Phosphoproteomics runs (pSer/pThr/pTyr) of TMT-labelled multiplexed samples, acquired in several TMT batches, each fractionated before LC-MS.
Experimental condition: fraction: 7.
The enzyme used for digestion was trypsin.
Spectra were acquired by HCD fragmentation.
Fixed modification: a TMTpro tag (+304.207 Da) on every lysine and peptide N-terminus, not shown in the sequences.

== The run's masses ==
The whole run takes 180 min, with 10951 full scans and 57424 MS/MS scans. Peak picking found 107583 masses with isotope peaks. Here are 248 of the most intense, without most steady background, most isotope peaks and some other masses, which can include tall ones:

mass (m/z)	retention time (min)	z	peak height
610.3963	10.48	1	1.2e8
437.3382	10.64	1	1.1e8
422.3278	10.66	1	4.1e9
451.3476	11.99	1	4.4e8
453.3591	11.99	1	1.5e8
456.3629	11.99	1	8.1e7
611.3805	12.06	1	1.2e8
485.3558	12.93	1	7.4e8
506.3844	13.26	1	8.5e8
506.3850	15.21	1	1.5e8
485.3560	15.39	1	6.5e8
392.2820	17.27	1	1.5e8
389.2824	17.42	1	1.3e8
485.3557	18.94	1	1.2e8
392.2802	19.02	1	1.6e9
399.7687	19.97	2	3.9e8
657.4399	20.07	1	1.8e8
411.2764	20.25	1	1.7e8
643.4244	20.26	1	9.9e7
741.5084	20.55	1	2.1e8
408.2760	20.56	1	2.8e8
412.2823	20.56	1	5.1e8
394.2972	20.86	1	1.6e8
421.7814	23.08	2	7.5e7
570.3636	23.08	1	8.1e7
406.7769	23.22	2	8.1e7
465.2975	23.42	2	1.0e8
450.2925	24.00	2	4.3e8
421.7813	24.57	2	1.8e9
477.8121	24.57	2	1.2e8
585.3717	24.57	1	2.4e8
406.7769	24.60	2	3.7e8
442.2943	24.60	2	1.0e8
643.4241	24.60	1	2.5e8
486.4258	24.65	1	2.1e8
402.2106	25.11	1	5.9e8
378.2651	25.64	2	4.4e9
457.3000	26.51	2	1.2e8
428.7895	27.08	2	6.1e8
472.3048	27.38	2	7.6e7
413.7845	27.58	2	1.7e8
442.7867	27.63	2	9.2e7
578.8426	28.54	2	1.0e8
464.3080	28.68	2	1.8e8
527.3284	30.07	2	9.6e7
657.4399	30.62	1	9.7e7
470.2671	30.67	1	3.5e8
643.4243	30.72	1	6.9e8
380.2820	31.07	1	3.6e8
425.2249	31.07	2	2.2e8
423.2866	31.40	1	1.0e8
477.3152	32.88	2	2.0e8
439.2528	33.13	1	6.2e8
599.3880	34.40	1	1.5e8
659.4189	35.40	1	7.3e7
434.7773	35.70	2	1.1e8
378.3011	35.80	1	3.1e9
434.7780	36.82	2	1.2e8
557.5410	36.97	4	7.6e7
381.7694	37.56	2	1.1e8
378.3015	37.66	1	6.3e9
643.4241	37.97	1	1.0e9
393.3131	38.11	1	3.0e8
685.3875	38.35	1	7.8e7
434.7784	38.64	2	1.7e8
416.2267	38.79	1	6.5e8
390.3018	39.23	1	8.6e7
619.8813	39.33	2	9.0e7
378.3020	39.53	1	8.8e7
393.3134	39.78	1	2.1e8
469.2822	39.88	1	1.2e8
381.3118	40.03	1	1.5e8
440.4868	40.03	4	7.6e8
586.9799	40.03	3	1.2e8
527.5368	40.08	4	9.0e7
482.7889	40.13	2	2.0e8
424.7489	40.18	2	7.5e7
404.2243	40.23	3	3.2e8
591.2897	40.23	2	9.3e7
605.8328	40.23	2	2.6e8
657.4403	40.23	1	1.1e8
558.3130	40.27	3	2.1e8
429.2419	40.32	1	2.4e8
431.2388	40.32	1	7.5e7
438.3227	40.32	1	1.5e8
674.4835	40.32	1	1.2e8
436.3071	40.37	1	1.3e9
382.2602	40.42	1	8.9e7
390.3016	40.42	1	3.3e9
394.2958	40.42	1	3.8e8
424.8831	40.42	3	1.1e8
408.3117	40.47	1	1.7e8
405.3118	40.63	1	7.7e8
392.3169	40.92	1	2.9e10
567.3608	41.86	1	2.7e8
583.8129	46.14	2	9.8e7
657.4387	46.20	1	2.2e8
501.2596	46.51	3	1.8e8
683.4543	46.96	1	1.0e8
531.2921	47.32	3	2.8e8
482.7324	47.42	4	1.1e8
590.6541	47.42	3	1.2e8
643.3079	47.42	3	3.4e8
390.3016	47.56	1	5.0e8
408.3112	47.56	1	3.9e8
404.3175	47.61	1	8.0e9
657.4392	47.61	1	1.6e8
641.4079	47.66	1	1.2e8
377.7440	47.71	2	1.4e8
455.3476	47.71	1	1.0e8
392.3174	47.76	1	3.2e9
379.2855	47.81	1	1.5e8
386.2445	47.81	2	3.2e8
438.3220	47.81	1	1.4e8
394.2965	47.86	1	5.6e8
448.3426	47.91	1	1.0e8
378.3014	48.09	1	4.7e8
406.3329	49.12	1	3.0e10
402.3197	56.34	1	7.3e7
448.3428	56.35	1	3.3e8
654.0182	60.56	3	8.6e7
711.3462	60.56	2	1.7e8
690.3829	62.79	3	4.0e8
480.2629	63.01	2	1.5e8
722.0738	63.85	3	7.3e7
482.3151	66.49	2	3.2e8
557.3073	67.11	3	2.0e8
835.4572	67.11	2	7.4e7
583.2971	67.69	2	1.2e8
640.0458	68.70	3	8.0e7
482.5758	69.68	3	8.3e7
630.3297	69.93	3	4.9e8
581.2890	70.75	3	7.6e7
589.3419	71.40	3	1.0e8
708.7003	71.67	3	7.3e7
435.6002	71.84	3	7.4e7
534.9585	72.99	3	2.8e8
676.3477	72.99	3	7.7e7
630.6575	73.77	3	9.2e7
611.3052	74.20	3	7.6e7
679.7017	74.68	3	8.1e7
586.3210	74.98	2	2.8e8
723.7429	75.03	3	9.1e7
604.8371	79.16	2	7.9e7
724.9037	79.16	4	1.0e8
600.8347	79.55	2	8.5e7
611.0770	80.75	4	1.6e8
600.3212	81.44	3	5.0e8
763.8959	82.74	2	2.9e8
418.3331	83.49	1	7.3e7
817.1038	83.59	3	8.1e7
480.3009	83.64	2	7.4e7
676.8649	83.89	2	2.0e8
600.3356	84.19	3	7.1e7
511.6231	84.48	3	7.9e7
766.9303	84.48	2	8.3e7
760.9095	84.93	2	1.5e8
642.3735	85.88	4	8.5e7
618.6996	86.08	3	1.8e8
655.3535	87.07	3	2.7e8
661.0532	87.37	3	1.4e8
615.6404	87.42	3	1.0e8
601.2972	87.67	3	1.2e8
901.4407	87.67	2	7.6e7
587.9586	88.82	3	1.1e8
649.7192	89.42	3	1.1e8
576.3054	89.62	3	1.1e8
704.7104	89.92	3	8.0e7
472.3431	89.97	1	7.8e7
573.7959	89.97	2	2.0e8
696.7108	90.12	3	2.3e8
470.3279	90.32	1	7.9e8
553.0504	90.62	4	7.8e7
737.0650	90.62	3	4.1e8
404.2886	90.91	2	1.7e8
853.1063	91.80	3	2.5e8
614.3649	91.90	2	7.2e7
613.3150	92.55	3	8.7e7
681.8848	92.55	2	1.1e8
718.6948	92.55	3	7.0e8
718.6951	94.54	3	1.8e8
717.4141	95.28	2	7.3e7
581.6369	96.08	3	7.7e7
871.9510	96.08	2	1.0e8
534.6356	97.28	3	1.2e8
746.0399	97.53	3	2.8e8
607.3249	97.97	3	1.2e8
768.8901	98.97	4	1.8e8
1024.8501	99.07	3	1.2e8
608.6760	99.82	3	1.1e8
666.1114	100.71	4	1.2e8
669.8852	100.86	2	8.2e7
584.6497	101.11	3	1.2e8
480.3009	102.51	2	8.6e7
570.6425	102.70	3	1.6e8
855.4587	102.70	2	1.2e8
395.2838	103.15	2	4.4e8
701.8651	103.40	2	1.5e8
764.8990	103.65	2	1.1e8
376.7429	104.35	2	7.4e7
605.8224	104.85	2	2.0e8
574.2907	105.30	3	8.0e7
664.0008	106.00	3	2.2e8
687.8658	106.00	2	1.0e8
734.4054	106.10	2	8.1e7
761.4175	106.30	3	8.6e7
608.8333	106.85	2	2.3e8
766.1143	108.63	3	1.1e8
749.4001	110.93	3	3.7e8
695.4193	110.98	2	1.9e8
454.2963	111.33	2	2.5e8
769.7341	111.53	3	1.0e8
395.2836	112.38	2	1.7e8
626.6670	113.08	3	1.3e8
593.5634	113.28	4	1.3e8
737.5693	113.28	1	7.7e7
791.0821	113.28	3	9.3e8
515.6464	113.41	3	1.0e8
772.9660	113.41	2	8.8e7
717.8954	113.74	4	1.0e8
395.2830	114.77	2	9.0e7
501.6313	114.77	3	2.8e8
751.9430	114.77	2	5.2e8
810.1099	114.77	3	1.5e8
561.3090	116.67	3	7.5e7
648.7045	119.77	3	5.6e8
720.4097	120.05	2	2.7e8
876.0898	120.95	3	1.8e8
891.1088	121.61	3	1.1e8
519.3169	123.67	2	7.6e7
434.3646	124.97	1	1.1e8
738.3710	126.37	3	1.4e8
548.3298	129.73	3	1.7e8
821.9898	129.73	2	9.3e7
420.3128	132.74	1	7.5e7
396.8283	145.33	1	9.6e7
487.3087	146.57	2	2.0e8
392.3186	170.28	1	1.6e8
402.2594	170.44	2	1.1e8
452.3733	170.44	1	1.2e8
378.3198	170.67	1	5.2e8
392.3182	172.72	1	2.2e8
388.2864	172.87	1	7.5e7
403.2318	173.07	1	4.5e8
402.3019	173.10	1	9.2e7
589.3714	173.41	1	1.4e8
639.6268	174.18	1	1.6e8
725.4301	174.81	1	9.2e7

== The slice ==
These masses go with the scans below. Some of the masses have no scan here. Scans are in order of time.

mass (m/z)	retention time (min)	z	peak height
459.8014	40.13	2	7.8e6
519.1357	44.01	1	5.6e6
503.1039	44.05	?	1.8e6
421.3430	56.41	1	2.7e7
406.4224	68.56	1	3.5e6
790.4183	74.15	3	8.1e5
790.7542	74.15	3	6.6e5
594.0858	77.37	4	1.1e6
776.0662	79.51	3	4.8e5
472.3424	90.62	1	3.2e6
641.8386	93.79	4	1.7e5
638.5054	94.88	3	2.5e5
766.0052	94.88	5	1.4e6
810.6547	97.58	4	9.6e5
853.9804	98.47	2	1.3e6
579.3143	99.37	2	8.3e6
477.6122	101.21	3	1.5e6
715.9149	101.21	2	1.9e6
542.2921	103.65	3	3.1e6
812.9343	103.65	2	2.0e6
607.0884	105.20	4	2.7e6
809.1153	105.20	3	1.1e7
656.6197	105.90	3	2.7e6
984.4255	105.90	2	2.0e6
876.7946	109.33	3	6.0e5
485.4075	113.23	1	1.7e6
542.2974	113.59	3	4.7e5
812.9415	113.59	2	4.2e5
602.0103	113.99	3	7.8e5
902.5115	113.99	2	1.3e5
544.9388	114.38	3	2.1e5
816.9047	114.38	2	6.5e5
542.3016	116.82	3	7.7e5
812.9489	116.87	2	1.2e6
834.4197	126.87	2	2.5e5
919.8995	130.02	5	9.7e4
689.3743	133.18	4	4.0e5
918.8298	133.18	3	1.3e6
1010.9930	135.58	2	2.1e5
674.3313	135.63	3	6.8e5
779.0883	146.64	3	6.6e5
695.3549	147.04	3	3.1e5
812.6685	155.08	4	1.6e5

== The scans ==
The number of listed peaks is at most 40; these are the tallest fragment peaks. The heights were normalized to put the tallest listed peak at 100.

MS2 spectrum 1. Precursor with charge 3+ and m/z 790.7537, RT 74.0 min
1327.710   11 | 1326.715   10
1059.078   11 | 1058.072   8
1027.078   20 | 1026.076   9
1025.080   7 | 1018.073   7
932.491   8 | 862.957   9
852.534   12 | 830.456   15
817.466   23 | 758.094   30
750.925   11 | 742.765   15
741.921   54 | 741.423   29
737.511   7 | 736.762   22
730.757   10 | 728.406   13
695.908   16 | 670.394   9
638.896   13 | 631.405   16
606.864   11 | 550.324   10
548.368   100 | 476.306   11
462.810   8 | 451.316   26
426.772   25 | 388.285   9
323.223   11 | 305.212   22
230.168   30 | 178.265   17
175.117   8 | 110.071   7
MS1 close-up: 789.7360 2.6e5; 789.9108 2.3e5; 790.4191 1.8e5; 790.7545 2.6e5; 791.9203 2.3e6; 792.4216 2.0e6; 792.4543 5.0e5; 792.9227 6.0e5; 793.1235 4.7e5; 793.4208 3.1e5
What each peak is: cleaved tag = 305.21 | b2++ = 426.77 | y1 = 451.32 | b3++ = 476.31 | y2 = 548.37 | y3-H3PO4 = 631.41 | b6++ = 670.39 | b1 = 737.51 | y5-H3PO4 = 817.47 | b2 = 852.53 | y6-H3PO4 = 932.49
Ranking:
1. KDVM(+15.99)LQN(+0.98)GET(+79.97)PK with an M+1 precursor (probable, 90%)

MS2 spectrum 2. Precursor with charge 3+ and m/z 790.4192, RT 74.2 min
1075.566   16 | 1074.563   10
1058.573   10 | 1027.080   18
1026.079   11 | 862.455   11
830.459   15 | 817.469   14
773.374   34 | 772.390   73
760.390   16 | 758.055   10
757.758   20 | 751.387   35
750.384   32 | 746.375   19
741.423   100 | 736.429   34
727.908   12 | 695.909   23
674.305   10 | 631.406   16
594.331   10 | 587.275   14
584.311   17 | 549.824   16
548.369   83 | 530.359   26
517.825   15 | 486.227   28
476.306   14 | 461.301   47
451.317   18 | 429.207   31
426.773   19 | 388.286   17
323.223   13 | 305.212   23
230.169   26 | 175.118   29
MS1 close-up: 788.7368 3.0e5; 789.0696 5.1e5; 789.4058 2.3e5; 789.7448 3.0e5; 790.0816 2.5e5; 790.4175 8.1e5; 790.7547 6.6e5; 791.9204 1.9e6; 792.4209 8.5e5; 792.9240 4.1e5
What each peak is: cleaved tag = 305.21 | b2++ = 426.77 | y1 = 451.32 | b3++ = 476.31 | y2-H2O = 530.36 | y2 = 548.37 | b4++ = 549.82 | y3-H3PO4 = 631.41 | b7++ = 727.91 | precursor-H3PO4+++ = 757.76 | y5-H3PO4 = 817.47 | b10-H3PO4++ = 862.46
Ranking:
1. KDVM(+15.99)LQN(+0.98)GET(+79.97)PK (probable, 85%)

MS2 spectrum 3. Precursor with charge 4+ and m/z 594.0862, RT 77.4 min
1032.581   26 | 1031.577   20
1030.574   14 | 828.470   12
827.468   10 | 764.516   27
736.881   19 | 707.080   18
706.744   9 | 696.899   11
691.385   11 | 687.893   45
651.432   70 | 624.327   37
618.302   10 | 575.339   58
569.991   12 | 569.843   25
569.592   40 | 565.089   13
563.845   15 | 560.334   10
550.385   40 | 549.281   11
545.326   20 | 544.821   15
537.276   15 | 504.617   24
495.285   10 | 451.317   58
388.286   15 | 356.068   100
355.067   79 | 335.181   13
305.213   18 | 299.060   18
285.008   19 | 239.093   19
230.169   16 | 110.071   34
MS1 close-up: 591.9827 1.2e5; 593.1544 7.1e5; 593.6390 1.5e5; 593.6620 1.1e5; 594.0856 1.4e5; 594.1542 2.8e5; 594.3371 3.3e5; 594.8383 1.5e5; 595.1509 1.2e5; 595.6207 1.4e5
What each peak is: imm H = 110.07 | cleaved tag = 305.21 | y1 = 451.32 | b9+++ = 537.28 | b2 = 549.28 | y2 = 550.39 | y8++ = 563.85 | precursor-H3PO4++++ = 569.59 | precursor-H3PO4++++ isotope = 569.84 | b5-H3PO4++ = 575.34 | b3-H3PO4 = 618.30 | b5++ = 624.33 | y3 = 651.43 | b8-H3PO4++ = 687.89 | b8++ = 736.88 | y4 = 764.52
Ranking:
1. EDS(+79.97)VKPGAHLTVK (secure, 98%)

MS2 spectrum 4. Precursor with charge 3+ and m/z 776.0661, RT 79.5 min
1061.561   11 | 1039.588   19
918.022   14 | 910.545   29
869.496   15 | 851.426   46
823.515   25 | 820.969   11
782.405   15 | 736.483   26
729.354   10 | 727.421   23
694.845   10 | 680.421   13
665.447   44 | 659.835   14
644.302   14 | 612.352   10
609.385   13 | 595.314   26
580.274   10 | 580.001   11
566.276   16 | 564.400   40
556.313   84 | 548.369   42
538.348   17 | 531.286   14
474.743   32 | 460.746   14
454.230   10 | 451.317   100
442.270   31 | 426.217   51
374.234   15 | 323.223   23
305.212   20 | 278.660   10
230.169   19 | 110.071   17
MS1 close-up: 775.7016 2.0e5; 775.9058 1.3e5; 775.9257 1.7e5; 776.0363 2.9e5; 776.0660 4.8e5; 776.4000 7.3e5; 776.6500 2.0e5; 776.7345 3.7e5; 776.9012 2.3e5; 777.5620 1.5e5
What each peak is: imm H = 110.07 | b2++ = 278.66 | cleaved tag = 305.21 | b1 = 442.27 | y1 = 451.32 | b2 = 556.31 | y2 = 564.40 | y3 = 665.45 | y4 = 736.48 | y5 = 823.52 | y6 = 910.55 | y7 = 1039.59
Ranking:
1. HNPQS(+79.97)PLQESSATLK with an M+1 precursor (probable, 90%)

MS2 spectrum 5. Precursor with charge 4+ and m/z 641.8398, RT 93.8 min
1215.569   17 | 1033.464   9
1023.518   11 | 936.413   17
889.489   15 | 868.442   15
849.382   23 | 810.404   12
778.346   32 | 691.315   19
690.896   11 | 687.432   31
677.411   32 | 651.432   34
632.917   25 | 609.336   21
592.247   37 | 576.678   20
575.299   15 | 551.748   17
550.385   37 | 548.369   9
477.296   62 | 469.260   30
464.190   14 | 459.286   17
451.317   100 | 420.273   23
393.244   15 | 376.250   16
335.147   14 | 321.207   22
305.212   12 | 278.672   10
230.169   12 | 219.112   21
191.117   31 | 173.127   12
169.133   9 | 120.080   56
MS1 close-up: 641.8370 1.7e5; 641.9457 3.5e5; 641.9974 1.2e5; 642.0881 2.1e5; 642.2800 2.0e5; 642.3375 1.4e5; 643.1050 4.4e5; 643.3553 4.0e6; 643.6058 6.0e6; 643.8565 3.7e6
What each peak is: cleaved tag = 305.21 | b1 = 376.25 | y1 = 451.32 | b2-H2O = 459.29 | b2 = 477.30 | y2 = 550.39 | y3 = 651.43 | b4 = 687.43 | y9++ = 690.90 | b12-H3PO4++ = 810.40
Ranking:
1. ATPLNSES(+79.97)PVRT(+79.97)PVTVK (favoured, 65%)
2. ATPLNS(+79.97)ESPVRT(+79.97)PVTVK (outside chance, 25%)
Localization is not certain.

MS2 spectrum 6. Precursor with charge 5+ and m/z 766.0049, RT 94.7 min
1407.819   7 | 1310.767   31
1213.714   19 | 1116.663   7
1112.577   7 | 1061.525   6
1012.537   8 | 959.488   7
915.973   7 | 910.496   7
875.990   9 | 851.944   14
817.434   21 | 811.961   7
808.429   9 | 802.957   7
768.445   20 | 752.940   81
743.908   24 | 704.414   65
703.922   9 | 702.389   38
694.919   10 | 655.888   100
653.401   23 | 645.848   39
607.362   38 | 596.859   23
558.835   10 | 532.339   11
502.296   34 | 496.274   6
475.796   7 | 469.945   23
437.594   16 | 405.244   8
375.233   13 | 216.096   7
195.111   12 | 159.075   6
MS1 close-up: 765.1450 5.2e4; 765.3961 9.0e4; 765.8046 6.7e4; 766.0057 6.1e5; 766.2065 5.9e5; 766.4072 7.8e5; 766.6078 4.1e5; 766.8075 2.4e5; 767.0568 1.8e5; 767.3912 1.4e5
What each peak is: internal SA = 159.08 | internal PP = 195.11 | internal SQ = 216.10 | y3 = 375.23 | y8+++ = 405.24 | y9+++ = 437.59 | y10+++ = 469.95 | b4-H3PO4++ = 475.80 | y11+++ = 502.30 | b5-H3PO4++ = 532.34 | y7++ = 558.84 | b6-H3PO4++ = 596.86 | y8++ = 607.36 | b6++ = 645.85 | b7-H3PO4++ = 653.40 | y9++ = 655.89 | b7++ = 702.39 | b8-H3PO4++ = 703.92 | y10++ = 704.41 | b8-H2O++ = 743.91 | y11++ = 752.94 | b9-H3PO4++ = 768.45 | b9-H2O++ = 808.43 | b10-H3PO4++ = 811.96 | b9++ = 817.43 | b10-H2O++ = 851.94 | b11-H3PO4++ = 875.99 | y14++ = 910.50 | b11-H2O++ = 915.97 | b12-H2O++ = 959.49 | b14-H3PO4++ = 1012.54 | b14++ = 1061.53 | b16-H3PO4++ = 1112.58 | y7 = 1116.66 | y8 = 1213.71 | y9 = 1310.77 | y10 = 1407.82
Ranking:
1. S(+79.97)KGSLEITESQSADAEPPPPPKPDLSR (favoured, 65%)
2. SKGS(+79.97)LEITESQSADAEPPPPPKPDLSR (outside chance, 30%)
Localization is not certain.

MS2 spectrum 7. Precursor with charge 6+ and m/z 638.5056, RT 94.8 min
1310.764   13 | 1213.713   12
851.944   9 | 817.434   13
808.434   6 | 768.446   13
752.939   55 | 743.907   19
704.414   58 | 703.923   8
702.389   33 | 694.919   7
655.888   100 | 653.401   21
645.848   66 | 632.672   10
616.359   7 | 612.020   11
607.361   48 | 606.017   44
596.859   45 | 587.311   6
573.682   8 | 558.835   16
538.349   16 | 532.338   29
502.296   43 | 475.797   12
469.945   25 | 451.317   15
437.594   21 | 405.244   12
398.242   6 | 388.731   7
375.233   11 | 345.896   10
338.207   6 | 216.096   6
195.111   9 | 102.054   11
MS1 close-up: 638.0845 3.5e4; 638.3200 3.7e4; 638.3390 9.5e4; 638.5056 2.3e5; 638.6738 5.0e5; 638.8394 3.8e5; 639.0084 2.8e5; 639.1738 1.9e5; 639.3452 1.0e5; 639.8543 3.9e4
What each peak is: imm E = 102.05 | internal PP = 195.11 | internal SQ = 216.10 | y3 = 375.23 | y8+++ = 405.24 | y9+++ = 437.59 | y10+++ = 469.95 | b4-H3PO4++ = 475.80 | y11+++ = 502.30 | b5-H3PO4++ = 532.34 | y7++ = 558.84 | y5 = 587.31 | b6-H3PO4++ = 596.86 | y8++ = 607.36 | b6++ = 645.85 | b7-H3PO4++ = 653.40 | y9++ = 655.89 | b7++ = 702.39 | b8-H3PO4++ = 703.92 | y10++ = 704.41 | b8-H2O++ = 743.91 | y11++ = 752.94 | b9-H3PO4++ = 768.45 | b9-H2O++ = 808.43 | b9++ = 817.43 | b10-H2O++ = 851.94 | y8 = 1213.71 | y9 = 1310.76
Ranking:
1. S(+79.97)KGSLEITESQSADAEPPPPPKPDLSR (uncertain, 50%)
2. SKGS(+79.97)LEITESQSADAEPPPPPKPDLSR (uncertain, 45%)
Localization is not certain.

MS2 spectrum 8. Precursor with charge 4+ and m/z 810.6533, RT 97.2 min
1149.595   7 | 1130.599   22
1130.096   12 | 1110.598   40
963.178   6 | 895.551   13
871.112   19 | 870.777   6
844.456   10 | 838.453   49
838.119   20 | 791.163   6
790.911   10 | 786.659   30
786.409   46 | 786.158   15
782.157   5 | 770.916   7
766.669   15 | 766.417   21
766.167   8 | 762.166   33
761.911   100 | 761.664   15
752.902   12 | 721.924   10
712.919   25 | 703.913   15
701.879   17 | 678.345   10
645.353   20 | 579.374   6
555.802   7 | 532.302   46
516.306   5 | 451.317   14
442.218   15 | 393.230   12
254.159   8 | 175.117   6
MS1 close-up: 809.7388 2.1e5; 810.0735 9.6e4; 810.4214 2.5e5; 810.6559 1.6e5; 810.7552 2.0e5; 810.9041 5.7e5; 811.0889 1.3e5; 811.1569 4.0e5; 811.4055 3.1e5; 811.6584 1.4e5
What each peak is: y1 = 175.12 | b5-H3PO4++ = 393.23 | b5++ = 442.22 | b3-H3PO4 = 532.30 | y11++ = 555.80 | precursor-H3PO4++++ = 786.16 | precursor-H3PO4++++ isotope = 786.41 | precursor-H3PO4++++ 2nd isotope = 786.66 | y24+++ = 870.78 | y24+++ isotope = 871.11 | y11 = 1110.60 | y22-H3PO4++ = 1130.10 | y22-H3PO4++ isotope = 1130.60
Ranking:
1. SAS(+79.97)PRPAPAETLRPFS(+79.97)PPQGPPPPPAR (uncertain, 45%)
2. S(+79.97)ASPRPAPAETLRPFS(+79.97)PPQGPPPPPAR (outside chance, 10%)
3. SAS(+79.97)PRPAPAET(+79.97)LRPFSPPQGPPPPPAR (outside chance, 5%)
Localization is not certain.

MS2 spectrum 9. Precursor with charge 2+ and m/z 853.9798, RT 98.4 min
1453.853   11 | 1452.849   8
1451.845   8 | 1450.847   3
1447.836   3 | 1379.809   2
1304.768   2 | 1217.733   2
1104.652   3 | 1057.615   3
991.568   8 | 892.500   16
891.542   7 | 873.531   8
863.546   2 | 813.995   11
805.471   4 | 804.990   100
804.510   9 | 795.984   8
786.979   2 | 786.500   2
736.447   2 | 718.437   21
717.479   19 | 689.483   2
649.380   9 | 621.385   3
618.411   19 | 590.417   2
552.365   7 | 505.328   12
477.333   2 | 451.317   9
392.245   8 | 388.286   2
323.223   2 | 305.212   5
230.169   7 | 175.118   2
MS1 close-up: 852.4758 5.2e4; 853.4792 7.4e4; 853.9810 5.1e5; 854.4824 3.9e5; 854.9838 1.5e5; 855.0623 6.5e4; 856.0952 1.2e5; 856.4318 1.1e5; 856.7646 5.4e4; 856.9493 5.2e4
What each peak is: cleaved tag = 305.21 | b1 = 392.25 | y1 = 451.32 | a2 = 477.33 | b2 = 505.33 | y2 = 552.37 | a3 = 590.42 | b3 = 618.41 | y3-H3PO4 = 621.39 | a4 = 689.48 | b4 = 717.48 | y4-H3PO4 = 718.44 | b5-H2O = 786.50 | b5 = 804.51 | precursor-H3PO4++ = 804.99 | y5-H3PO4 = 805.47 | a6 = 863.55 | b6-H2O = 873.53 | b6 = 891.54 | y6-H3PO4 = 892.50 | y7-H3PO4 = 991.57 | b8-H3PO4 = 1057.62 | y8-H3PO4 = 1104.65 | y9-H3PO4 = 1217.73
Ranking:
1. SLLVSSPS(+79.97)TK (favoured, 75%)
2. SLLVSS(+79.97)PSTK (outside chance, 25%)
Localization is not certain.

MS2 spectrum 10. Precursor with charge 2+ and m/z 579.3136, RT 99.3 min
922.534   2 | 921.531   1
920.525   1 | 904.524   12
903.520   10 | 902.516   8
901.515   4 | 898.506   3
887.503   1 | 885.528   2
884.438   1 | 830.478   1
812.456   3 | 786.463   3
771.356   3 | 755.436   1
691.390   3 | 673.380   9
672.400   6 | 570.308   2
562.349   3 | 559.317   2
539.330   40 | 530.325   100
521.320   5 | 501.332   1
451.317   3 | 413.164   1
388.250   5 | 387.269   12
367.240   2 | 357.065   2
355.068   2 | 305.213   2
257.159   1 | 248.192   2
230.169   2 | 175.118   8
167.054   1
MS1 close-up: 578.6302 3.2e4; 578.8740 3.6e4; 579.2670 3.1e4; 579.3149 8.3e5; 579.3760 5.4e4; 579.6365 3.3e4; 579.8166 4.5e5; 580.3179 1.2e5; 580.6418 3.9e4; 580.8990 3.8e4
What each peak is: y1 = 175.12 | y2-NH3 = 257.16 | cleaved tag = 305.21 | y3 = 387.27 | b2-H3PO4 = 501.33 | precursor-H3PO4++ = 530.33 | y5 = 559.32 | precursor-H2O++ = 570.31 | y6 = 672.40 | b4-H3PO4 = 673.38 | b4 = 771.36 | b5-H3PO4 = 786.46 | b5 = 884.44 | b6-H3PO4 = 885.53
Ranking:
1. T(+79.97)LGDLVR (secure, 99%)

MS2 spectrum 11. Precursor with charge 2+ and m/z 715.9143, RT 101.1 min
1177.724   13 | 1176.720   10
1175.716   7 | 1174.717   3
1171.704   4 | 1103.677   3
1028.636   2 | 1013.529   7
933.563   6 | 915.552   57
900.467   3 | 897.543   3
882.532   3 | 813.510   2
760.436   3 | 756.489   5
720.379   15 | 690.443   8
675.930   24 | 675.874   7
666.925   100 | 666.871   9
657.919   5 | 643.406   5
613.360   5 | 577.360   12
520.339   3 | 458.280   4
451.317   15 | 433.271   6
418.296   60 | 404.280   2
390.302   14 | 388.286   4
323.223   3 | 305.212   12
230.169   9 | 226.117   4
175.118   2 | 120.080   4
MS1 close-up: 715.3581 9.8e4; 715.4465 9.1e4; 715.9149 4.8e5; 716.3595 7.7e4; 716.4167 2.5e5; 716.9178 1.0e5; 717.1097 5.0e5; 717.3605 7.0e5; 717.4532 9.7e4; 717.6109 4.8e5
What each peak is: internal PQ = 226.12 | cleaved tag = 305.21 | a1 = 390.30 | b1 = 418.30 | y1 = 451.32 | y6-H3PO4++ = 458.28 | y2-H3PO4 = 520.34 | y3-H3PO4 = 577.36 | b3 = 643.41 | precursor-H3PO4++ = 666.93 | y4-H3PO4 = 690.44 | b4 = 756.49 | b5 = 813.51 | b6-H3PO4 = 882.53 | y6-H3PO4 = 915.55 | y6 = 1013.53
Ranking:
1. LPQIGS(+79.97)K (secure, 99%)

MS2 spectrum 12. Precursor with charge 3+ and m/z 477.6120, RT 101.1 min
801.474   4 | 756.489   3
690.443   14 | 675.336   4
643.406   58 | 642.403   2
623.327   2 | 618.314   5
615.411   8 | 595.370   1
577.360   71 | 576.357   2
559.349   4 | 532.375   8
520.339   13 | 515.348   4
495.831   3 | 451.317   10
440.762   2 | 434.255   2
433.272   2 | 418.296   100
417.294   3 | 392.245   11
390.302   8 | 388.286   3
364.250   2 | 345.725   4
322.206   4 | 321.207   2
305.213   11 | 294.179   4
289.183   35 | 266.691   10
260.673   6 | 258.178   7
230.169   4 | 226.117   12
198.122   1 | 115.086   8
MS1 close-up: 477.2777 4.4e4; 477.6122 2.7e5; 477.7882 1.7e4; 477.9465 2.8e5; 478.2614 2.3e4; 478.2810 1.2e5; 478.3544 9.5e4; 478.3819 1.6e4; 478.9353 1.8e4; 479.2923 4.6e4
Same neutral mass as scan 11, at another charge and at about the same time. The peaks in common include scan 11's b1, b3, b4 and y1.
What each peak is: internal PQ-CO = 198.12 | internal PQ = 226.12 | y2-H3PO4++ = 260.67 | y3-H3PO4++ = 289.18 | cleaved tag = 305.21 | y4-H3PO4++ = 345.73 | a1 = 390.30 | b1 = 418.30 | y1 = 451.32 | b2 = 515.35 | y2-H3PO4 = 520.34 | y3-H3PO4 = 577.36 | a3 = 615.41 | y2 = 618.31 | b3 = 643.41 | y3 = 675.34 | y4-H3PO4 = 690.44 | b4 = 756.49
Ranking:
1. LPQIGS(+79.97)K (secure, 99%)

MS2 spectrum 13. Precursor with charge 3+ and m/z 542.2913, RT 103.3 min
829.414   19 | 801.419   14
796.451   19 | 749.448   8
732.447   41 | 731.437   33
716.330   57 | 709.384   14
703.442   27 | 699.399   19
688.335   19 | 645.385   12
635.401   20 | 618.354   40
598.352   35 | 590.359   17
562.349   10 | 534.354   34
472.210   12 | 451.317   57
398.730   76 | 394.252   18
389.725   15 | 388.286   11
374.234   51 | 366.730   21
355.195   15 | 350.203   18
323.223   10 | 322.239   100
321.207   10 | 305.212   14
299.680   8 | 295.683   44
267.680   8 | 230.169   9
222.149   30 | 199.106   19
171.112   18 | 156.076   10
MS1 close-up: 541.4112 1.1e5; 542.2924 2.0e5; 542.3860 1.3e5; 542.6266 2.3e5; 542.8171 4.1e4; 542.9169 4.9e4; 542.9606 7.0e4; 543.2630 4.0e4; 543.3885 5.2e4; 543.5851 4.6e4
What each peak is: internal PT-CO = 171.11 | internal PT = 199.11 | y2-CH4SO++ = 267.68 | y2++ = 299.68 | cleaved tag = 305.21 | y3++ = 350.20 | y4-CH4SO++ = 366.73 | y4-H2O++ = 389.73 | y4++ = 398.73 | y1 = 451.32 | b1 = 472.21 | y2-CH4SO = 534.35 | y2 = 598.35 | b3-H3PO4 = 618.35 | y3-CH4SO = 635.40 | a3 = 688.34 | y3 = 699.40 | b3 = 716.33 | b4-H3PO4 = 731.44 | y4 = 796.45 | a4 = 801.42 | b4 = 829.41
Ranking:
1. S(+79.97)PFLPTM(+15.99)K (secure, 99%)

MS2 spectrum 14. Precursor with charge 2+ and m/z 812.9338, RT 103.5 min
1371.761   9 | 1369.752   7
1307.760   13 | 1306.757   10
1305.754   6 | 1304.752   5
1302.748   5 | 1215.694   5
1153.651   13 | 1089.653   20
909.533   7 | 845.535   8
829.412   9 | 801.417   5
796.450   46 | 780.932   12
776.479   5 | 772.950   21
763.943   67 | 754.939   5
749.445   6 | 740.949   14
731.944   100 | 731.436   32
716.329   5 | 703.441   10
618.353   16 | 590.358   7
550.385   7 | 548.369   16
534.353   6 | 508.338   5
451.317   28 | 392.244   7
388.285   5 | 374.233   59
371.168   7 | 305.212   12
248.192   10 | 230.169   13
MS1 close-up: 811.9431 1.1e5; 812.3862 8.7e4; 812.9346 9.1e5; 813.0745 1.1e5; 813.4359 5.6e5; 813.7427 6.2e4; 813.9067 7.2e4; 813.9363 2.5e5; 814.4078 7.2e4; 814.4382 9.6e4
The same neutral mass as scan 13, in a different charge state and at about the same time. Recurring here: scan 13's b3, b4, y1 and y4.
What each peak is: cleaved tag = 305.21 | y1 = 451.32 | y2-CH4SO = 534.35 | b3-H3PO4 = 618.35 | b3 = 716.33 | b4-H3PO4 = 731.44 | precursor-H3PO4++ = 763.94 | precursor-CH4SO++ = 780.93 | y4 = 796.45 | a4 = 801.42 | b4 = 829.41 | y5-CH4SO = 845.54 | y5 = 909.53 | y7-CH4SO = 1089.65 | y7 = 1153.65
Ranking:
1. S(+79.97)PFLPTM(+15.99)K (secure, 99%)

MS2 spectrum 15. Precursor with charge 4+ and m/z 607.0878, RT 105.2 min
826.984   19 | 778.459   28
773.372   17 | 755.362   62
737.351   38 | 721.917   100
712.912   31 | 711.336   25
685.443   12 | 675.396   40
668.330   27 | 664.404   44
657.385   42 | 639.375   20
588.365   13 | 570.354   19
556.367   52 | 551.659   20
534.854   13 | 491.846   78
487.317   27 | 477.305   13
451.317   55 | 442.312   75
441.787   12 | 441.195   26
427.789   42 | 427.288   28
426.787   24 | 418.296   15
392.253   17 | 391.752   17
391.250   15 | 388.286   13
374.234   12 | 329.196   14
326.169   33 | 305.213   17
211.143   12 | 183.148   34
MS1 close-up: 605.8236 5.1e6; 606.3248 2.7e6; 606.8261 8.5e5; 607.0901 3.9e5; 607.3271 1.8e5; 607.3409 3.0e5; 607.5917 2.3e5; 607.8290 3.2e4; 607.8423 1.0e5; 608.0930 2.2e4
What each peak is: internal PL-CO = 183.15 | internal PL = 211.14 | cleaved tag = 305.21 | internal PLD = 326.17 | internal PLDD = 441.20 | y2++ = 442.31 | y1 = 451.32 | b2-H3PO4 = 487.32 | y3++ = 491.85 | y9+++ = 551.66 | y4++ = 556.37 | b3-H3PO4 = 588.37 | y6++ = 664.40 | b3-H2O = 668.33 | b4-H3PO4 = 675.40 | y7-H2O++ = 712.91 | y7++ = 721.92 | b4-H2O = 755.36 | b4 = 773.37 | y8++ = 778.46 | y9++ = 826.98
Ranking:
1. S(+79.97)LTSPLDDTEVKK (secure, 98%)

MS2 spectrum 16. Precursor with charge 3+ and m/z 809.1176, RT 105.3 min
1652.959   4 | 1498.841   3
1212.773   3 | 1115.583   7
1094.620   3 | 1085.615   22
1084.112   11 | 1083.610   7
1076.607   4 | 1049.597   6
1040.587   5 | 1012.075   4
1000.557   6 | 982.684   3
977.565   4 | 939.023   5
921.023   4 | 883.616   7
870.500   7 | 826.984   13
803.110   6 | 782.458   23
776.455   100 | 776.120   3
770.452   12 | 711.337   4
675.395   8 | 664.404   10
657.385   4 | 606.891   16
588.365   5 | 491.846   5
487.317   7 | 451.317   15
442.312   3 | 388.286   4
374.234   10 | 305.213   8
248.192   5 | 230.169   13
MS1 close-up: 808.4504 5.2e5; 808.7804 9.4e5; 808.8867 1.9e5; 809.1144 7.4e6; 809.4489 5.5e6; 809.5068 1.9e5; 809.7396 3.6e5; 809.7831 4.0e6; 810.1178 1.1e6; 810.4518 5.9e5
Same neutral mass as scan 15, in a different charge state and at about the same time. The peaks in common include scan 15's y1, y2++, y3++, y6++ and y9++.
What each peak is: cleaved tag = 305.21 | y2++ = 442.31 | y1 = 451.32 | b2-H3PO4 = 487.32 | y3++ = 491.85 | b3-H3PO4 = 588.37 | y5++ = 606.89 | y6++ = 664.40 | b4-H3PO4 = 675.40 | precursor-H3PO4+++ = 776.46 | precursor-H2O+++ = 803.11 | y9++ = 826.98 | y10++ = 870.50 | y2 = 883.62 | y11++ = 921.02 | b12-H3PO4++ = 939.02 | y12++ = 977.57 | y3 = 982.68 | b7-H3PO4 = 1000.56 | b8-H3PO4 = 1115.58 | y5 = 1212.77 | y9 = 1652.96
Ranking:
1. S(+79.97)LTSPLDDTEVKK (secure, 99%)

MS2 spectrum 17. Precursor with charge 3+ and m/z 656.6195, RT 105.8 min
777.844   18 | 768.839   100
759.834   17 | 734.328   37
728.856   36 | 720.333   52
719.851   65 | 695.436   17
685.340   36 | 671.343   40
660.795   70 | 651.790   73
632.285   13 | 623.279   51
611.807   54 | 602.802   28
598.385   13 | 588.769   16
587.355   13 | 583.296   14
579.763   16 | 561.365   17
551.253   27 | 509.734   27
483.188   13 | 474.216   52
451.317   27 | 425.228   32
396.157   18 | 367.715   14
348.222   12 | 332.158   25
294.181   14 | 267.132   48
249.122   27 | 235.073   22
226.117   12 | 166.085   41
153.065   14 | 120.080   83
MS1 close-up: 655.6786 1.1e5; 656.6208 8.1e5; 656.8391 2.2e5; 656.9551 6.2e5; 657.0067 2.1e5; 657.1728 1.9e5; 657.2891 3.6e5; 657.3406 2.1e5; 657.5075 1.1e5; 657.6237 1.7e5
What each peak is: imm F = 120.08 | y1 = 166.09 | internal SM(+15.99) = 235.07 | y2-H2O = 249.12 | y2 = 267.13 | b3-H3PO4++ = 294.18 | b4-H3PO4++ = 367.72 | y3-H2O = 396.16 | b5-H3PO4++ = 425.23 | b5++ = 474.22 | y4-H2O = 483.19 | b6++ = 509.73 | b7-H2O++ = 551.25 | b8-H2O++ = 579.76 | b9-H3PO4++ = 583.30 | b3-H3PO4 = 587.36 | b8++ = 588.77 | b10-H3PO4++ = 611.81 | b9-H2O++ = 623.28 | b9++ = 632.29 | b10-H2O++ = 651.79 | b10++ = 660.80 | b12-H3PO4++ = 728.86 | b11++ = 734.33 | b12-H2O++ = 768.84 | b12++ = 777.84
Ranking:
1. RGS(+79.97)FDATGSGFSM(+15.99)TF (secure, 99%)

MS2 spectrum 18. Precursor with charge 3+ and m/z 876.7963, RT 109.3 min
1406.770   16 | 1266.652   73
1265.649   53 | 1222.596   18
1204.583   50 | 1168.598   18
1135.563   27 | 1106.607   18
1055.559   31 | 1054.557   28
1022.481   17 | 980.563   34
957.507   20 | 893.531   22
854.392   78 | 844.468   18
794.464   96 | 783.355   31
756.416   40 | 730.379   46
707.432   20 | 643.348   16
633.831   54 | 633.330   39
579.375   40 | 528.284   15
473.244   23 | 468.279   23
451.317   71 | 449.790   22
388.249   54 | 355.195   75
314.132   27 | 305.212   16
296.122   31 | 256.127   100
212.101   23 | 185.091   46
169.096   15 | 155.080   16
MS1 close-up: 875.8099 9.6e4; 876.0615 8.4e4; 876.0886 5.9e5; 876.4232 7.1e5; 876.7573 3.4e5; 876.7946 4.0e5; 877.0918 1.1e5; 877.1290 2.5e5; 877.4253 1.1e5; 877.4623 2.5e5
What each peak is: internal PDT-H2O = 296.12 | cleaved tag = 305.21 | internal PDT = 314.13 | y1 = 451.32 | y2 = 579.38 | y3 = 707.43 | b5-H3PO4 = 756.42 | b4 = 783.36 | y4 = 794.46 | b5 = 854.39 | y5 = 893.53 | y6 = 980.56 | b7 = 1022.48 | b8 = 1135.56 | b9-H2O = 1204.58 | b9 = 1222.60 | y10 = 1406.77
Ranking:
1. T(+79.97)PEAAPALSPDTLSVSQQK (probable, 95%)

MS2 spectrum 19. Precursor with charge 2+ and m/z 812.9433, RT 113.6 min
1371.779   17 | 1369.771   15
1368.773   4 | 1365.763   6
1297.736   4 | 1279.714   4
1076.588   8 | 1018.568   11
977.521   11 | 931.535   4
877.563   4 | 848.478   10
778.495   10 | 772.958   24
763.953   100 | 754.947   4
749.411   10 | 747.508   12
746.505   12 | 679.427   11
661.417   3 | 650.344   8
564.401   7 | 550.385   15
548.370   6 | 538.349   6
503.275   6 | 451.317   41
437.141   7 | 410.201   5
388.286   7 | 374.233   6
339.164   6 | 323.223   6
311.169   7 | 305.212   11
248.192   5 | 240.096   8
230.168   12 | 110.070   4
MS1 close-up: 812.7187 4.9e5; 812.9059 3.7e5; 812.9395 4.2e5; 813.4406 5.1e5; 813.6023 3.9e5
What each peak is: cleaved tag = 305.21 | y1 = 451.32 | b2-H3PO4 = 503.28 | y2 = 550.39 | b3-H3PO4 = 650.34 | y3-H2O = 661.42 | y3 = 679.43 | b4-H3PO4 = 749.41 | precursor-H3PO4++ = 763.95 | y4 = 778.50 | b5-H3PO4 = 848.48 | y5 = 877.56 | b6-H3PO4 = 977.52 | b7-H3PO4 = 1076.59
Ranking:
1. S(+79.97)EFVVEVK (secure, 98%)

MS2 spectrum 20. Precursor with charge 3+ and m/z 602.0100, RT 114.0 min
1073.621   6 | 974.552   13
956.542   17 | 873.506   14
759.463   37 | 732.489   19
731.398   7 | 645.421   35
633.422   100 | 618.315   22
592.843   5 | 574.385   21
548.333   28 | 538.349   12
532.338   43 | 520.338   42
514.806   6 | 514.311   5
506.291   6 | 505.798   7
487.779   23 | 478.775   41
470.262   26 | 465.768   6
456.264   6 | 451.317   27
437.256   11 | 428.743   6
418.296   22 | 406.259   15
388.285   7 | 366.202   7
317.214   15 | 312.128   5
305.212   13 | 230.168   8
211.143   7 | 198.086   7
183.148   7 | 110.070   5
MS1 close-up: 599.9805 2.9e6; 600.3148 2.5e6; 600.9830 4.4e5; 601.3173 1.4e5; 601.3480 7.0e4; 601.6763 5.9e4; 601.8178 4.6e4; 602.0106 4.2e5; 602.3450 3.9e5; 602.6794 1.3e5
What each peak is: cleaved tag = 305.21 | y3-H3PO4++ = 317.21 | y3++ = 366.20 | b1 = 418.30 | y1 = 451.32 | y2-H3PO4 = 520.34 | b2 = 532.34 | y2 = 618.32 | y3-H3PO4 = 633.42 | b3 = 645.42 | y3 = 731.40 | y4-H3PO4 = 732.49 | b4 = 759.46 | b5 = 873.51 | b6-H2O = 956.54 | b6 = 974.55 | b7 = 1073.62
Ranking:
1. LNLNNTVLS(+79.97)K (secure, 99%)

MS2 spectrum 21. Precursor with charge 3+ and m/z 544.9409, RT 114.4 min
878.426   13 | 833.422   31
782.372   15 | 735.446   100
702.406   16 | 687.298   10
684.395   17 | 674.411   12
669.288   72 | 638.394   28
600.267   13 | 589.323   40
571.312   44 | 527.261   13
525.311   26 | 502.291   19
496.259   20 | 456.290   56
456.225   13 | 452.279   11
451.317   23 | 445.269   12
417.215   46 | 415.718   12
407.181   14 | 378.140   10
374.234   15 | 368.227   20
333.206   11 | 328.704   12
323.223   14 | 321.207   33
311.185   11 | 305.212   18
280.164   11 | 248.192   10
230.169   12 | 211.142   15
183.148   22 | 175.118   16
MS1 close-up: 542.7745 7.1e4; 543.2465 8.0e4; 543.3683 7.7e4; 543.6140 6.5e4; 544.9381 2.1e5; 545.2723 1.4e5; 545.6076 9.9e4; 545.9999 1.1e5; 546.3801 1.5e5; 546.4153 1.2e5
What each peak is: y1 = 175.12 | internal IP-CO = 183.15 | internal IP = 211.14 | cleaved tag = 305.21 | y7-H3PO4++ = 368.23 | internal PLS(+79.97) = 378.14 | y7++ = 417.22 | b2-H3PO4 = 445.27 | y4 = 456.29 | b3-H3PO4 = 502.29 | y5-H3PO4 = 525.31 | b4-H3PO4 = 589.32 | b3 = 600.27 | y6-H3PO4 = 638.39 | b4-H2O = 669.29 | b4 = 687.30 | b5-H3PO4 = 702.41 | y7-H3PO4 = 735.45 | b5-H2O = 782.37 | y7 = 833.42
Ranking:
1. S(+79.97)AGSIPLS(+79.97)PLAR (secure, 98%)

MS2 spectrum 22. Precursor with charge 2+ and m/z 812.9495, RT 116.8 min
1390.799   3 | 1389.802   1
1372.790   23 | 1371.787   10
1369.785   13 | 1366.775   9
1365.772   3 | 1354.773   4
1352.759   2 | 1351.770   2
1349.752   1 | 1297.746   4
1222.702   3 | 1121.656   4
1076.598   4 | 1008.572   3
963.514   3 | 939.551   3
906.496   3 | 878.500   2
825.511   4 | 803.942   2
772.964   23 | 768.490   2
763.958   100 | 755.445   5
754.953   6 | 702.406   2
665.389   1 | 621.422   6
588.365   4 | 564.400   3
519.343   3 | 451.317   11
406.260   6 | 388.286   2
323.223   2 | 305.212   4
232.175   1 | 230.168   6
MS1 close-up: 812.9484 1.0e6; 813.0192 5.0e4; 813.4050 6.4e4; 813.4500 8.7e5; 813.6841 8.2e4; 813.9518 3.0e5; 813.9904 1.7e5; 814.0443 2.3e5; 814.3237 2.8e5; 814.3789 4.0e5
What each peak is: cleaved tag = 305.21 | b1 = 406.26 | y1 = 451.32 | b2 = 519.34 | y2 = 564.40 | b3-H3PO4 = 588.37 | y3 = 621.42 | b4-H3PO4 = 702.41 | precursor-H3PO4++ = 763.96 | y4 = 768.49 | precursor-H2O++ = 803.94 | y5 = 825.51 | b6-H3PO4 = 906.50 | y6 = 939.55 | b7-H3PO4 = 963.51 | y7-H3PO4 = 1008.57 | b8-H3PO4 = 1076.60 | y8-H3PO4 = 1121.66
Ranking:
1. TIS(+79.97)NGFGLK (secure, 99%)

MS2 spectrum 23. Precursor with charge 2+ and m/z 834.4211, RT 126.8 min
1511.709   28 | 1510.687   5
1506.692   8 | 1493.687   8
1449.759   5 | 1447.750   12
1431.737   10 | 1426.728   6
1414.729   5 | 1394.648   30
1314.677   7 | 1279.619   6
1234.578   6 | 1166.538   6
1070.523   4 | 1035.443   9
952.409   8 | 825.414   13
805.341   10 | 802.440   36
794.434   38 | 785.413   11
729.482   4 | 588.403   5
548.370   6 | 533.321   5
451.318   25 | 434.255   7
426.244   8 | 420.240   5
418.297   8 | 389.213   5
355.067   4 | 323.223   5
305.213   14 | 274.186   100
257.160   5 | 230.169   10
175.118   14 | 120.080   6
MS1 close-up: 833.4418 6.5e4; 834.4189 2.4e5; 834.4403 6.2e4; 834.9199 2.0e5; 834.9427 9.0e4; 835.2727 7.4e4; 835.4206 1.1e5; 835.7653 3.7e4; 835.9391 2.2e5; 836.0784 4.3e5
What each peak is: imm F = 120.08 | y1 = 175.12 | y2-NH3 = 257.16 | y2 = 274.19 | cleaved tag = 305.21 | y3 = 389.21 | b1 = 434.26 | b3 = 805.34 | precursor-H2O++ = 825.41 | b4 = 952.41 | b5-H2O = 1035.44 | b6 = 1166.54 | y9 = 1234.58 | b7 = 1279.62 | b8 = 1394.65
Ranking:
1. EY(+79.97)QFTILDVR (secure, 99%)

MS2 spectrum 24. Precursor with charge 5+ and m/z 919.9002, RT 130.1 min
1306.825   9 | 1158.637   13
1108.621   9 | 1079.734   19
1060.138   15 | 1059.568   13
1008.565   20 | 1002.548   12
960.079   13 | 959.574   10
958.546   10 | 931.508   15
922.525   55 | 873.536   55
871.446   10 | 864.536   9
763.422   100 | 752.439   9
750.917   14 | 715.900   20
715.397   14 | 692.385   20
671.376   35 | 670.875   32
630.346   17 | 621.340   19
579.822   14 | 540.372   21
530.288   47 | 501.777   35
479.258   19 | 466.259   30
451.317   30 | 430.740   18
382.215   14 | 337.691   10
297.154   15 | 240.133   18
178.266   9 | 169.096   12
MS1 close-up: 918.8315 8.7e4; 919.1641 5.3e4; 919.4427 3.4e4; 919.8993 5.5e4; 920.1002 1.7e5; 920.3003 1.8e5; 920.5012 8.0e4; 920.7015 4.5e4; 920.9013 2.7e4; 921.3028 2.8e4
What each peak is: internal AP = 169.10 | internal APA = 240.13 | internal QAP = 297.15 | y1 = 451.32 | y4++ = 540.37 | b4 = 692.39 | y8++ = 752.44 | b5 = 763.42 | y12-H3PO4++ = 873.54 | y12++ = 922.53 | b7 = 931.51 | y14-H3PO4++ = 959.57 | y14-H3PO4++ isotope = 960.08 | b8 = 1002.55 | y14++ = 1008.57 | b9 = 1059.57 | y4 = 1079.73 | y16++ = 1108.62 | b10 = 1158.64 | y7-H3PO4 = 1306.83
Ranking:
1. SATQAPAAGVTVAAATTSTMSTVTVTAPATAVTGS(+79.97)PVKK (favoured, 75%)
2. SATQAPAAGVTVAAATTSTMSTVTVTAPATAVT(+79.97)GSPVKK (outside chance, 10%)
Localization is not certain.

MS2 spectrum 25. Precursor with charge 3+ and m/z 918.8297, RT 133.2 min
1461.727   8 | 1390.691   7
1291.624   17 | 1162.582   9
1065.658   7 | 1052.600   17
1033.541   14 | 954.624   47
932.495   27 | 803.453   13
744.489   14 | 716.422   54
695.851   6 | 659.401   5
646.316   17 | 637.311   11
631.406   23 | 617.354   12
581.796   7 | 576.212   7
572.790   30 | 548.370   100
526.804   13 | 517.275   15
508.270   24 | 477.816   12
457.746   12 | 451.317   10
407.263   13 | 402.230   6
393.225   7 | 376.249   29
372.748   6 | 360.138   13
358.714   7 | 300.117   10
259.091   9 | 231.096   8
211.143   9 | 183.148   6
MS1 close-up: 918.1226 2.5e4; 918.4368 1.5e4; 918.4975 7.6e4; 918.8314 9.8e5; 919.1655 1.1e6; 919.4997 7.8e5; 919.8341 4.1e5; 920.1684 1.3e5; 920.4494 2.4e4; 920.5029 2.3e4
What each peak is: internal PL-CO = 183.15 | internal PL = 211.14 | internal ET = 231.10 | internal EE = 259.09 | internal ETE = 360.14 | y4-H3PO4++ = 372.75 | b1 = 376.25 | y1 = 451.32 | y6-H3PO4++ = 477.82 | y6++ = 526.80 | y2 = 548.37 | b4 = 617.35 | y3-H3PO4 = 631.41 | b5 = 716.42 | y4-H3PO4 = 744.49 | b6 = 803.45 | b7 = 932.50 | y6-H3PO4 = 954.62 | b8 = 1033.54 | y6 = 1052.60 | b9 = 1162.58 | b10 = 1291.62 | b11 = 1390.69 | b12 = 1461.73
Ranking:
1. APSGVSETEEVALQPLLT(+79.97)PK (secure, 99%)

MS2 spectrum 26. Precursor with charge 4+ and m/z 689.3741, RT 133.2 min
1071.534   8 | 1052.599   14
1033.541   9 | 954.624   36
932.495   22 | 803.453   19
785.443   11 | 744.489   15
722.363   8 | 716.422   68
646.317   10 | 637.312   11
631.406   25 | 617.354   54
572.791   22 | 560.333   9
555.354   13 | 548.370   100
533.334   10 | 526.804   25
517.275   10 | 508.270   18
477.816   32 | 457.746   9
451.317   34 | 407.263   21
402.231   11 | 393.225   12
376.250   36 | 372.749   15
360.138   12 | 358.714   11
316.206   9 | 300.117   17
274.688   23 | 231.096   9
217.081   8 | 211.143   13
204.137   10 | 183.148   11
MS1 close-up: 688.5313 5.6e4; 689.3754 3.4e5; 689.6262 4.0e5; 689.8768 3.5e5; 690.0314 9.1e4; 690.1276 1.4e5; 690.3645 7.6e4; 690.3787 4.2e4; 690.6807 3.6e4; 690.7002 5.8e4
The same neutral mass as scan 25, at another charge and at about the same time. Recurring here: scan 25's b5, b6, b7, b8, y1, y2, y6 and y6++.
What each peak is: internal PL-CO = 183.15 | internal PL = 211.14 | internal SE = 217.08 | internal ET = 231.10 | y2++ = 274.69 | y3-H3PO4++ = 316.21 | internal ETE = 360.14 | y4-H3PO4++ = 372.75 | b1 = 376.25 | y1 = 451.32 | y6-H3PO4++ = 477.82 | y6++ = 526.80 | y2 = 548.37 | b3 = 560.33 | b4 = 617.35 | y3-H3PO4 = 631.41 | b5 = 716.42 | y4-H3PO4 = 744.49 | b6-H2O = 785.44 | b6 = 803.45 | b7 = 932.50 | y6-H3PO4 = 954.62 | b8 = 1033.54 | y6 = 1052.60
Ranking:
1. APSGVSETEEVALQPLLT(+79.97)PK (secure, 99%)

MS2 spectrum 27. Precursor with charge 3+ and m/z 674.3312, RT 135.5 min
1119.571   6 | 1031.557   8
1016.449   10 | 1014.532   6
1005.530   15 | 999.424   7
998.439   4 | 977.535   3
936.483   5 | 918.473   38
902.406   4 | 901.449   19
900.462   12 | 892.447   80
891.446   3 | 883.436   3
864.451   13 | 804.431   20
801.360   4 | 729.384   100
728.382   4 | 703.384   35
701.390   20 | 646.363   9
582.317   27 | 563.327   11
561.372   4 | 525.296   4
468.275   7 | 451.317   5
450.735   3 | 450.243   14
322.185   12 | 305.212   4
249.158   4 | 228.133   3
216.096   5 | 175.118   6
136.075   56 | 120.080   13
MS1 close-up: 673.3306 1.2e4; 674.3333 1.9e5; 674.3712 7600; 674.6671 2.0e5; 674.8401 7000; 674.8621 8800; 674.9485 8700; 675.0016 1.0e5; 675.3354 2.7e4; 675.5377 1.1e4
What each peak is: imm F = 120.08 | imm Y = 136.08 | y1 = 175.12 | internal NT = 216.10 | internal IN = 228.13 | cleaved tag = 305.21 | y2 = 322.19 | y3 = 450.24 | b1 = 468.28 | b2 = 525.30 | y4 = 563.33 | b3 = 582.32 | y5-H3PO4 = 646.36 | a4 = 701.39 | y6-H3PO4 = 703.38 | b4 = 729.38 | y6 = 801.36 | y7-H3PO4 = 804.43 | a5 = 864.45 | b5 = 892.45 | y7 = 902.41 | y8-H3PO4 = 918.47 | a6 = 977.54 | y8-H2O = 998.44 | y8-NH3 = 999.42 | b6 = 1005.53 | y8 = 1016.45 | y9-H3PO4 = 1031.56 | b7 = 1119.57
Ranking:
1. YGGFYINTGT(+79.97)LQFR (secure, 99%)

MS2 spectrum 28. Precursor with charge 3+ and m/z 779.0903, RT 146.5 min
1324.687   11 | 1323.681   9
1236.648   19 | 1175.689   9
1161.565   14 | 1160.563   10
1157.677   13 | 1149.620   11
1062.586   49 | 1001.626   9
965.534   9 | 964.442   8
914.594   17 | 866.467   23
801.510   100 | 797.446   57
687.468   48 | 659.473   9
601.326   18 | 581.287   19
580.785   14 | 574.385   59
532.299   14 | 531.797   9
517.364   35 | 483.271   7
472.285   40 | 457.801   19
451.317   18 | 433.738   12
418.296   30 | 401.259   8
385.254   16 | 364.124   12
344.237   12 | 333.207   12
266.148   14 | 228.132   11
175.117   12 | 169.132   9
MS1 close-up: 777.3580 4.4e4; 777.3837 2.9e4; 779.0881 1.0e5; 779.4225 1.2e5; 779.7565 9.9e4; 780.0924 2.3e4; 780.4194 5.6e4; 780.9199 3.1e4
What each peak is: y1 = 175.12 | y4-NH3++ = 228.13 | internal PVS(+79.97) = 364.12 | y3 = 385.25 | b1 = 418.30 | y8-H3PO4++ = 433.74 | y4 = 472.29 | y9-H3PO4++ = 483.27 | b2 = 517.36 | y10-H3PO4++ = 531.80 | b3 = 574.39 | y10++ = 580.79 | y10++ isotope = 581.29 | y5 = 601.33 | a4 = 659.47 | b4 = 687.47 | y7 = 797.45 | b5 = 801.51 | y8-H3PO4 = 866.47 | b6 = 914.59 | y8 = 964.44 | y9-H3PO4 = 965.53 | b7 = 1001.63 | y10-H3PO4 = 1062.59 | y11-H3PO4 = 1149.62 | b9-H2O = 1157.68 | y10 = 1160.56 | y10 isotope = 1161.57 | b9 = 1175.69 | y12-H3PO4 = 1236.65 | y13-H3PO4 = 1323.68 | y13-H3PO4 isotope = 1324.69
Ranking:
1. LVGLNLSSSPVS(+79.97)PVESPLR (secure, 99%)

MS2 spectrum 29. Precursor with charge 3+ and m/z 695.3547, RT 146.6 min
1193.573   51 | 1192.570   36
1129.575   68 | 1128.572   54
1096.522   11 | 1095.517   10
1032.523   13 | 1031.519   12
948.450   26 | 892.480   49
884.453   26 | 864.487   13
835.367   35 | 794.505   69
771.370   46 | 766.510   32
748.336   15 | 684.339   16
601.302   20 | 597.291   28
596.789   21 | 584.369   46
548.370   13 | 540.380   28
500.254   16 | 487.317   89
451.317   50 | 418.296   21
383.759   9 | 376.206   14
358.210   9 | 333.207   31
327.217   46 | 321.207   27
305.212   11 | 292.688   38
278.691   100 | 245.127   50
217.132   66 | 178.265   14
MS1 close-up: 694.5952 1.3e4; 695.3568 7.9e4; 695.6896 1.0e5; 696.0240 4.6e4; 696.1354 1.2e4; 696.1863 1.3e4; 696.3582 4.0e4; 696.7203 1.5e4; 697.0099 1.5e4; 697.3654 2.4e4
What each peak is: cleaved tag = 305.21 | internal LPF = 358.21 | b1 = 418.30 | b2-H3PO4 = 487.32 | y5 = 500.25 | b3-H3PO4 = 584.37 | y11++ = 596.79 | y11++ isotope = 597.29 | y6 = 601.30 | y7-CH4SO = 684.34 | y7 = 748.34 | y8-CH4SO = 771.37 | b5-H3PO4 = 794.51 | y8 = 835.37 | a5 = 864.49 | y9-CH4SO = 884.45 | b5 = 892.48 | y9 = 948.45 | y10-CH4SO = 1031.52 | y10-CH4SO isotope = 1032.52 | y10 = 1095.52 | y10 isotope = 1096.52 | y11-CH4SO = 1128.57 | y11-CH4SO isotope = 1129.58 | y11 = 1192.57 | y11 isotope = 1193.57
Ranking:
1. IS(+79.97)PPLPFLSM(+15.99)TGNGPR (secure, 98%)

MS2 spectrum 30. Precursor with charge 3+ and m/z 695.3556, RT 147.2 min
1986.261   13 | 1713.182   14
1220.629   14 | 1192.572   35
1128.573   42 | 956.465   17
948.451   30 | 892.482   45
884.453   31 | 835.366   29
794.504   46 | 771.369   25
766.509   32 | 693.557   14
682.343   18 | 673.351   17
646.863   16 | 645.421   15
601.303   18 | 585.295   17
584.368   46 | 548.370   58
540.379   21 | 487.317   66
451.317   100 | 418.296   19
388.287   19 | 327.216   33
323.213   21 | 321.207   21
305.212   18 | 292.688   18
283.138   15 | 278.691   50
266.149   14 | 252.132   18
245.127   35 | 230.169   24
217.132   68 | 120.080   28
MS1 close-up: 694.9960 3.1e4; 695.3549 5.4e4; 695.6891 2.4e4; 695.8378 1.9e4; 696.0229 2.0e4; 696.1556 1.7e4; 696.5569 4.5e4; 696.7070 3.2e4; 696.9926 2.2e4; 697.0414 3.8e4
The same precursor as scan 29. Recurring here: that scan's b1, b5, y6, y8, y9 and y11.
What each peak is: imm F = 120.08 | cleaved tag = 305.21 | b1 = 418.30 | b2-H3PO4 = 487.32 | b3-H3PO4 = 584.37 | b2 = 585.30 | y6 = 601.30 | b3 = 682.34 | y8-CH4SO = 771.37 | b5-H3PO4 = 794.50 | y8 = 835.37 | y9-CH4SO = 884.45 | b5 = 892.48 | y9 = 948.45 | y11-CH4SO = 1128.57 | y11 = 1192.57
Ranking:
1. IS(+79.97)PPLPFLSM(+15.99)TGNGPR (probable, 90%)

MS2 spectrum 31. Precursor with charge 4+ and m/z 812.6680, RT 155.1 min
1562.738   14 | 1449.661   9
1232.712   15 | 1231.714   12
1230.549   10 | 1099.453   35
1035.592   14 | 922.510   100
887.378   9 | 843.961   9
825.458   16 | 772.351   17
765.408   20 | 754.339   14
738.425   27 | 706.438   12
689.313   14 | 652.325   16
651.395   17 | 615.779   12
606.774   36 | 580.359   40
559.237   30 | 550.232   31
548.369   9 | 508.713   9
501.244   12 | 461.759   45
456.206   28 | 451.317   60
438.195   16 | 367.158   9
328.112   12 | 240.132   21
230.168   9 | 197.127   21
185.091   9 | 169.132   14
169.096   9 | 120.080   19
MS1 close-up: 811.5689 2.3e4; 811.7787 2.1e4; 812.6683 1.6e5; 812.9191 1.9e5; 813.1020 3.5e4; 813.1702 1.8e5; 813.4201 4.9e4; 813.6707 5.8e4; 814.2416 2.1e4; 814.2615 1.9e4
What each peak is: imm F = 120.08 | internal PA = 169.10 | internal PV-CO = 169.13 | internal PS = 185.09 | internal PV = 197.13 | internal PAA = 240.13 | y1 = 451.32 | internal PAASE = 456.21 | y6++ = 461.76 | y2 = 580.36 | y3 = 651.40 | y4 = 738.43 | b5-H2O = 754.34 | b5 = 772.35 | y5 = 825.46 | y14++ = 843.96 | b6 = 887.38 | y6 = 922.51 | y7 = 1035.59 | b8-H2O = 1099.45 | b9 = 1230.55 | y9 = 1231.71 | y9 isotope = 1232.71
Ranking:
1. GS(+79.97)GSVDETLFALPAASEPVIPSSAEK (favoured, 70%)
2. GSGS(+79.97)VDETLFALPAASEPVIPSSAEK (outside chance, 15%)
Localization is not certain.

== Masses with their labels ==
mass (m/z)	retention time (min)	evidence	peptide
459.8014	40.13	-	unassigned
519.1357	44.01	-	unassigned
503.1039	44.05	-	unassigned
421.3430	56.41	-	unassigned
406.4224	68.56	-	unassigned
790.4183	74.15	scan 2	KDVM(+15.99)LQN(+0.98)GET(+79.97)PK
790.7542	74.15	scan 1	KDVM(+15.99)LQN(+0.98)GET(+79.97)PK with an M+1 precursor
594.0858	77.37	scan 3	EDS(+79.97)VKPGAHLTVK
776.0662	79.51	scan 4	HNPQS(+79.97)PLQESSATLK with an M+1 precursor
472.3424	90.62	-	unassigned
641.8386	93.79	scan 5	ATPLNSES(+79.97)PVRT(+79.97)PVTVK (site uncertain)
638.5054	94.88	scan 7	S(+79.97)KGSLEITESQSADAEPPPPPKPDLSR (site uncertain)
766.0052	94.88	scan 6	S(+79.97)KGSLEITESQSADAEPPPPPKPDLSR (site uncertain)
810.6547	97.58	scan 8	SAS(+79.97)PRPAPAETLRPFS(+79.97)PPQGPPPPPAR (only a guess)
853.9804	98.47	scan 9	SLLVSSPS(+79.97)TK (site uncertain)
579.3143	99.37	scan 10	T(+79.97)LGDLVR
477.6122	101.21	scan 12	LPQIGS(+79.97)K
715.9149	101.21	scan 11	LPQIGS(+79.97)K
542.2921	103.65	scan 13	S(+79.97)PFLPTM(+15.99)K
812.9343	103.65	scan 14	S(+79.97)PFLPTM(+15.99)K
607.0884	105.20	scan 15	S(+79.97)LTSPLDDTEVKK
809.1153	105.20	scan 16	S(+79.97)LTSPLDDTEVKK
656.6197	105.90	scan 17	RGS(+79.97)FDATGSGFSM(+15.99)TF
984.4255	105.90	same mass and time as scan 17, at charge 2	RGS(+79.97)FDATGSGFSM(+15.99)TF
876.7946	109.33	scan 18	T(+79.97)PEAAPALSPDTLSVSQQK
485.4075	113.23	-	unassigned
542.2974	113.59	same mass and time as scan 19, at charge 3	S(+79.97)EFVVEVK
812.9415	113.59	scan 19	S(+79.97)EFVVEVK
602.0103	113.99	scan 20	LNLNNTVLS(+79.97)K
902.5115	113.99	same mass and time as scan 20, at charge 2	LNLNNTVLS(+79.97)K
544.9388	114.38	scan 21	S(+79.97)AGSIPLS(+79.97)PLAR
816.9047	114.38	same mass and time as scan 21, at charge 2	S(+79.97)AGSIPLS(+79.97)PLAR
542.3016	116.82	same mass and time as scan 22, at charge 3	TIS(+79.97)NGFGLK
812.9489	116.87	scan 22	TIS(+79.97)NGFGLK
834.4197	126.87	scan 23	EY(+79.97)QFTILDVR
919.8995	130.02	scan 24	SATQAPAAGVTVAAATTSTMSTVTVTAPATAVTGS(+79.97)PVKK (site uncertain)
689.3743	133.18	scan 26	APSGVSETEEVALQPLLT(+79.97)PK
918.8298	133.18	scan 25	APSGVSETEEVALQPLLT(+79.97)PK
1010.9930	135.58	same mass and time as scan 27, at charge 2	YGGFYINTGT(+79.97)LQFR
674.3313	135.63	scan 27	YGGFYINTGT(+79.97)LQFR
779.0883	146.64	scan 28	LVGLNLSSSPVS(+79.97)PVESPLR
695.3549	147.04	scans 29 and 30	IS(+79.97)PPLPFLSM(+15.99)TGNGPR
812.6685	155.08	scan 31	GS(+79.97)GSVDETLFALPAASEPVIPSSAEK (site uncertain)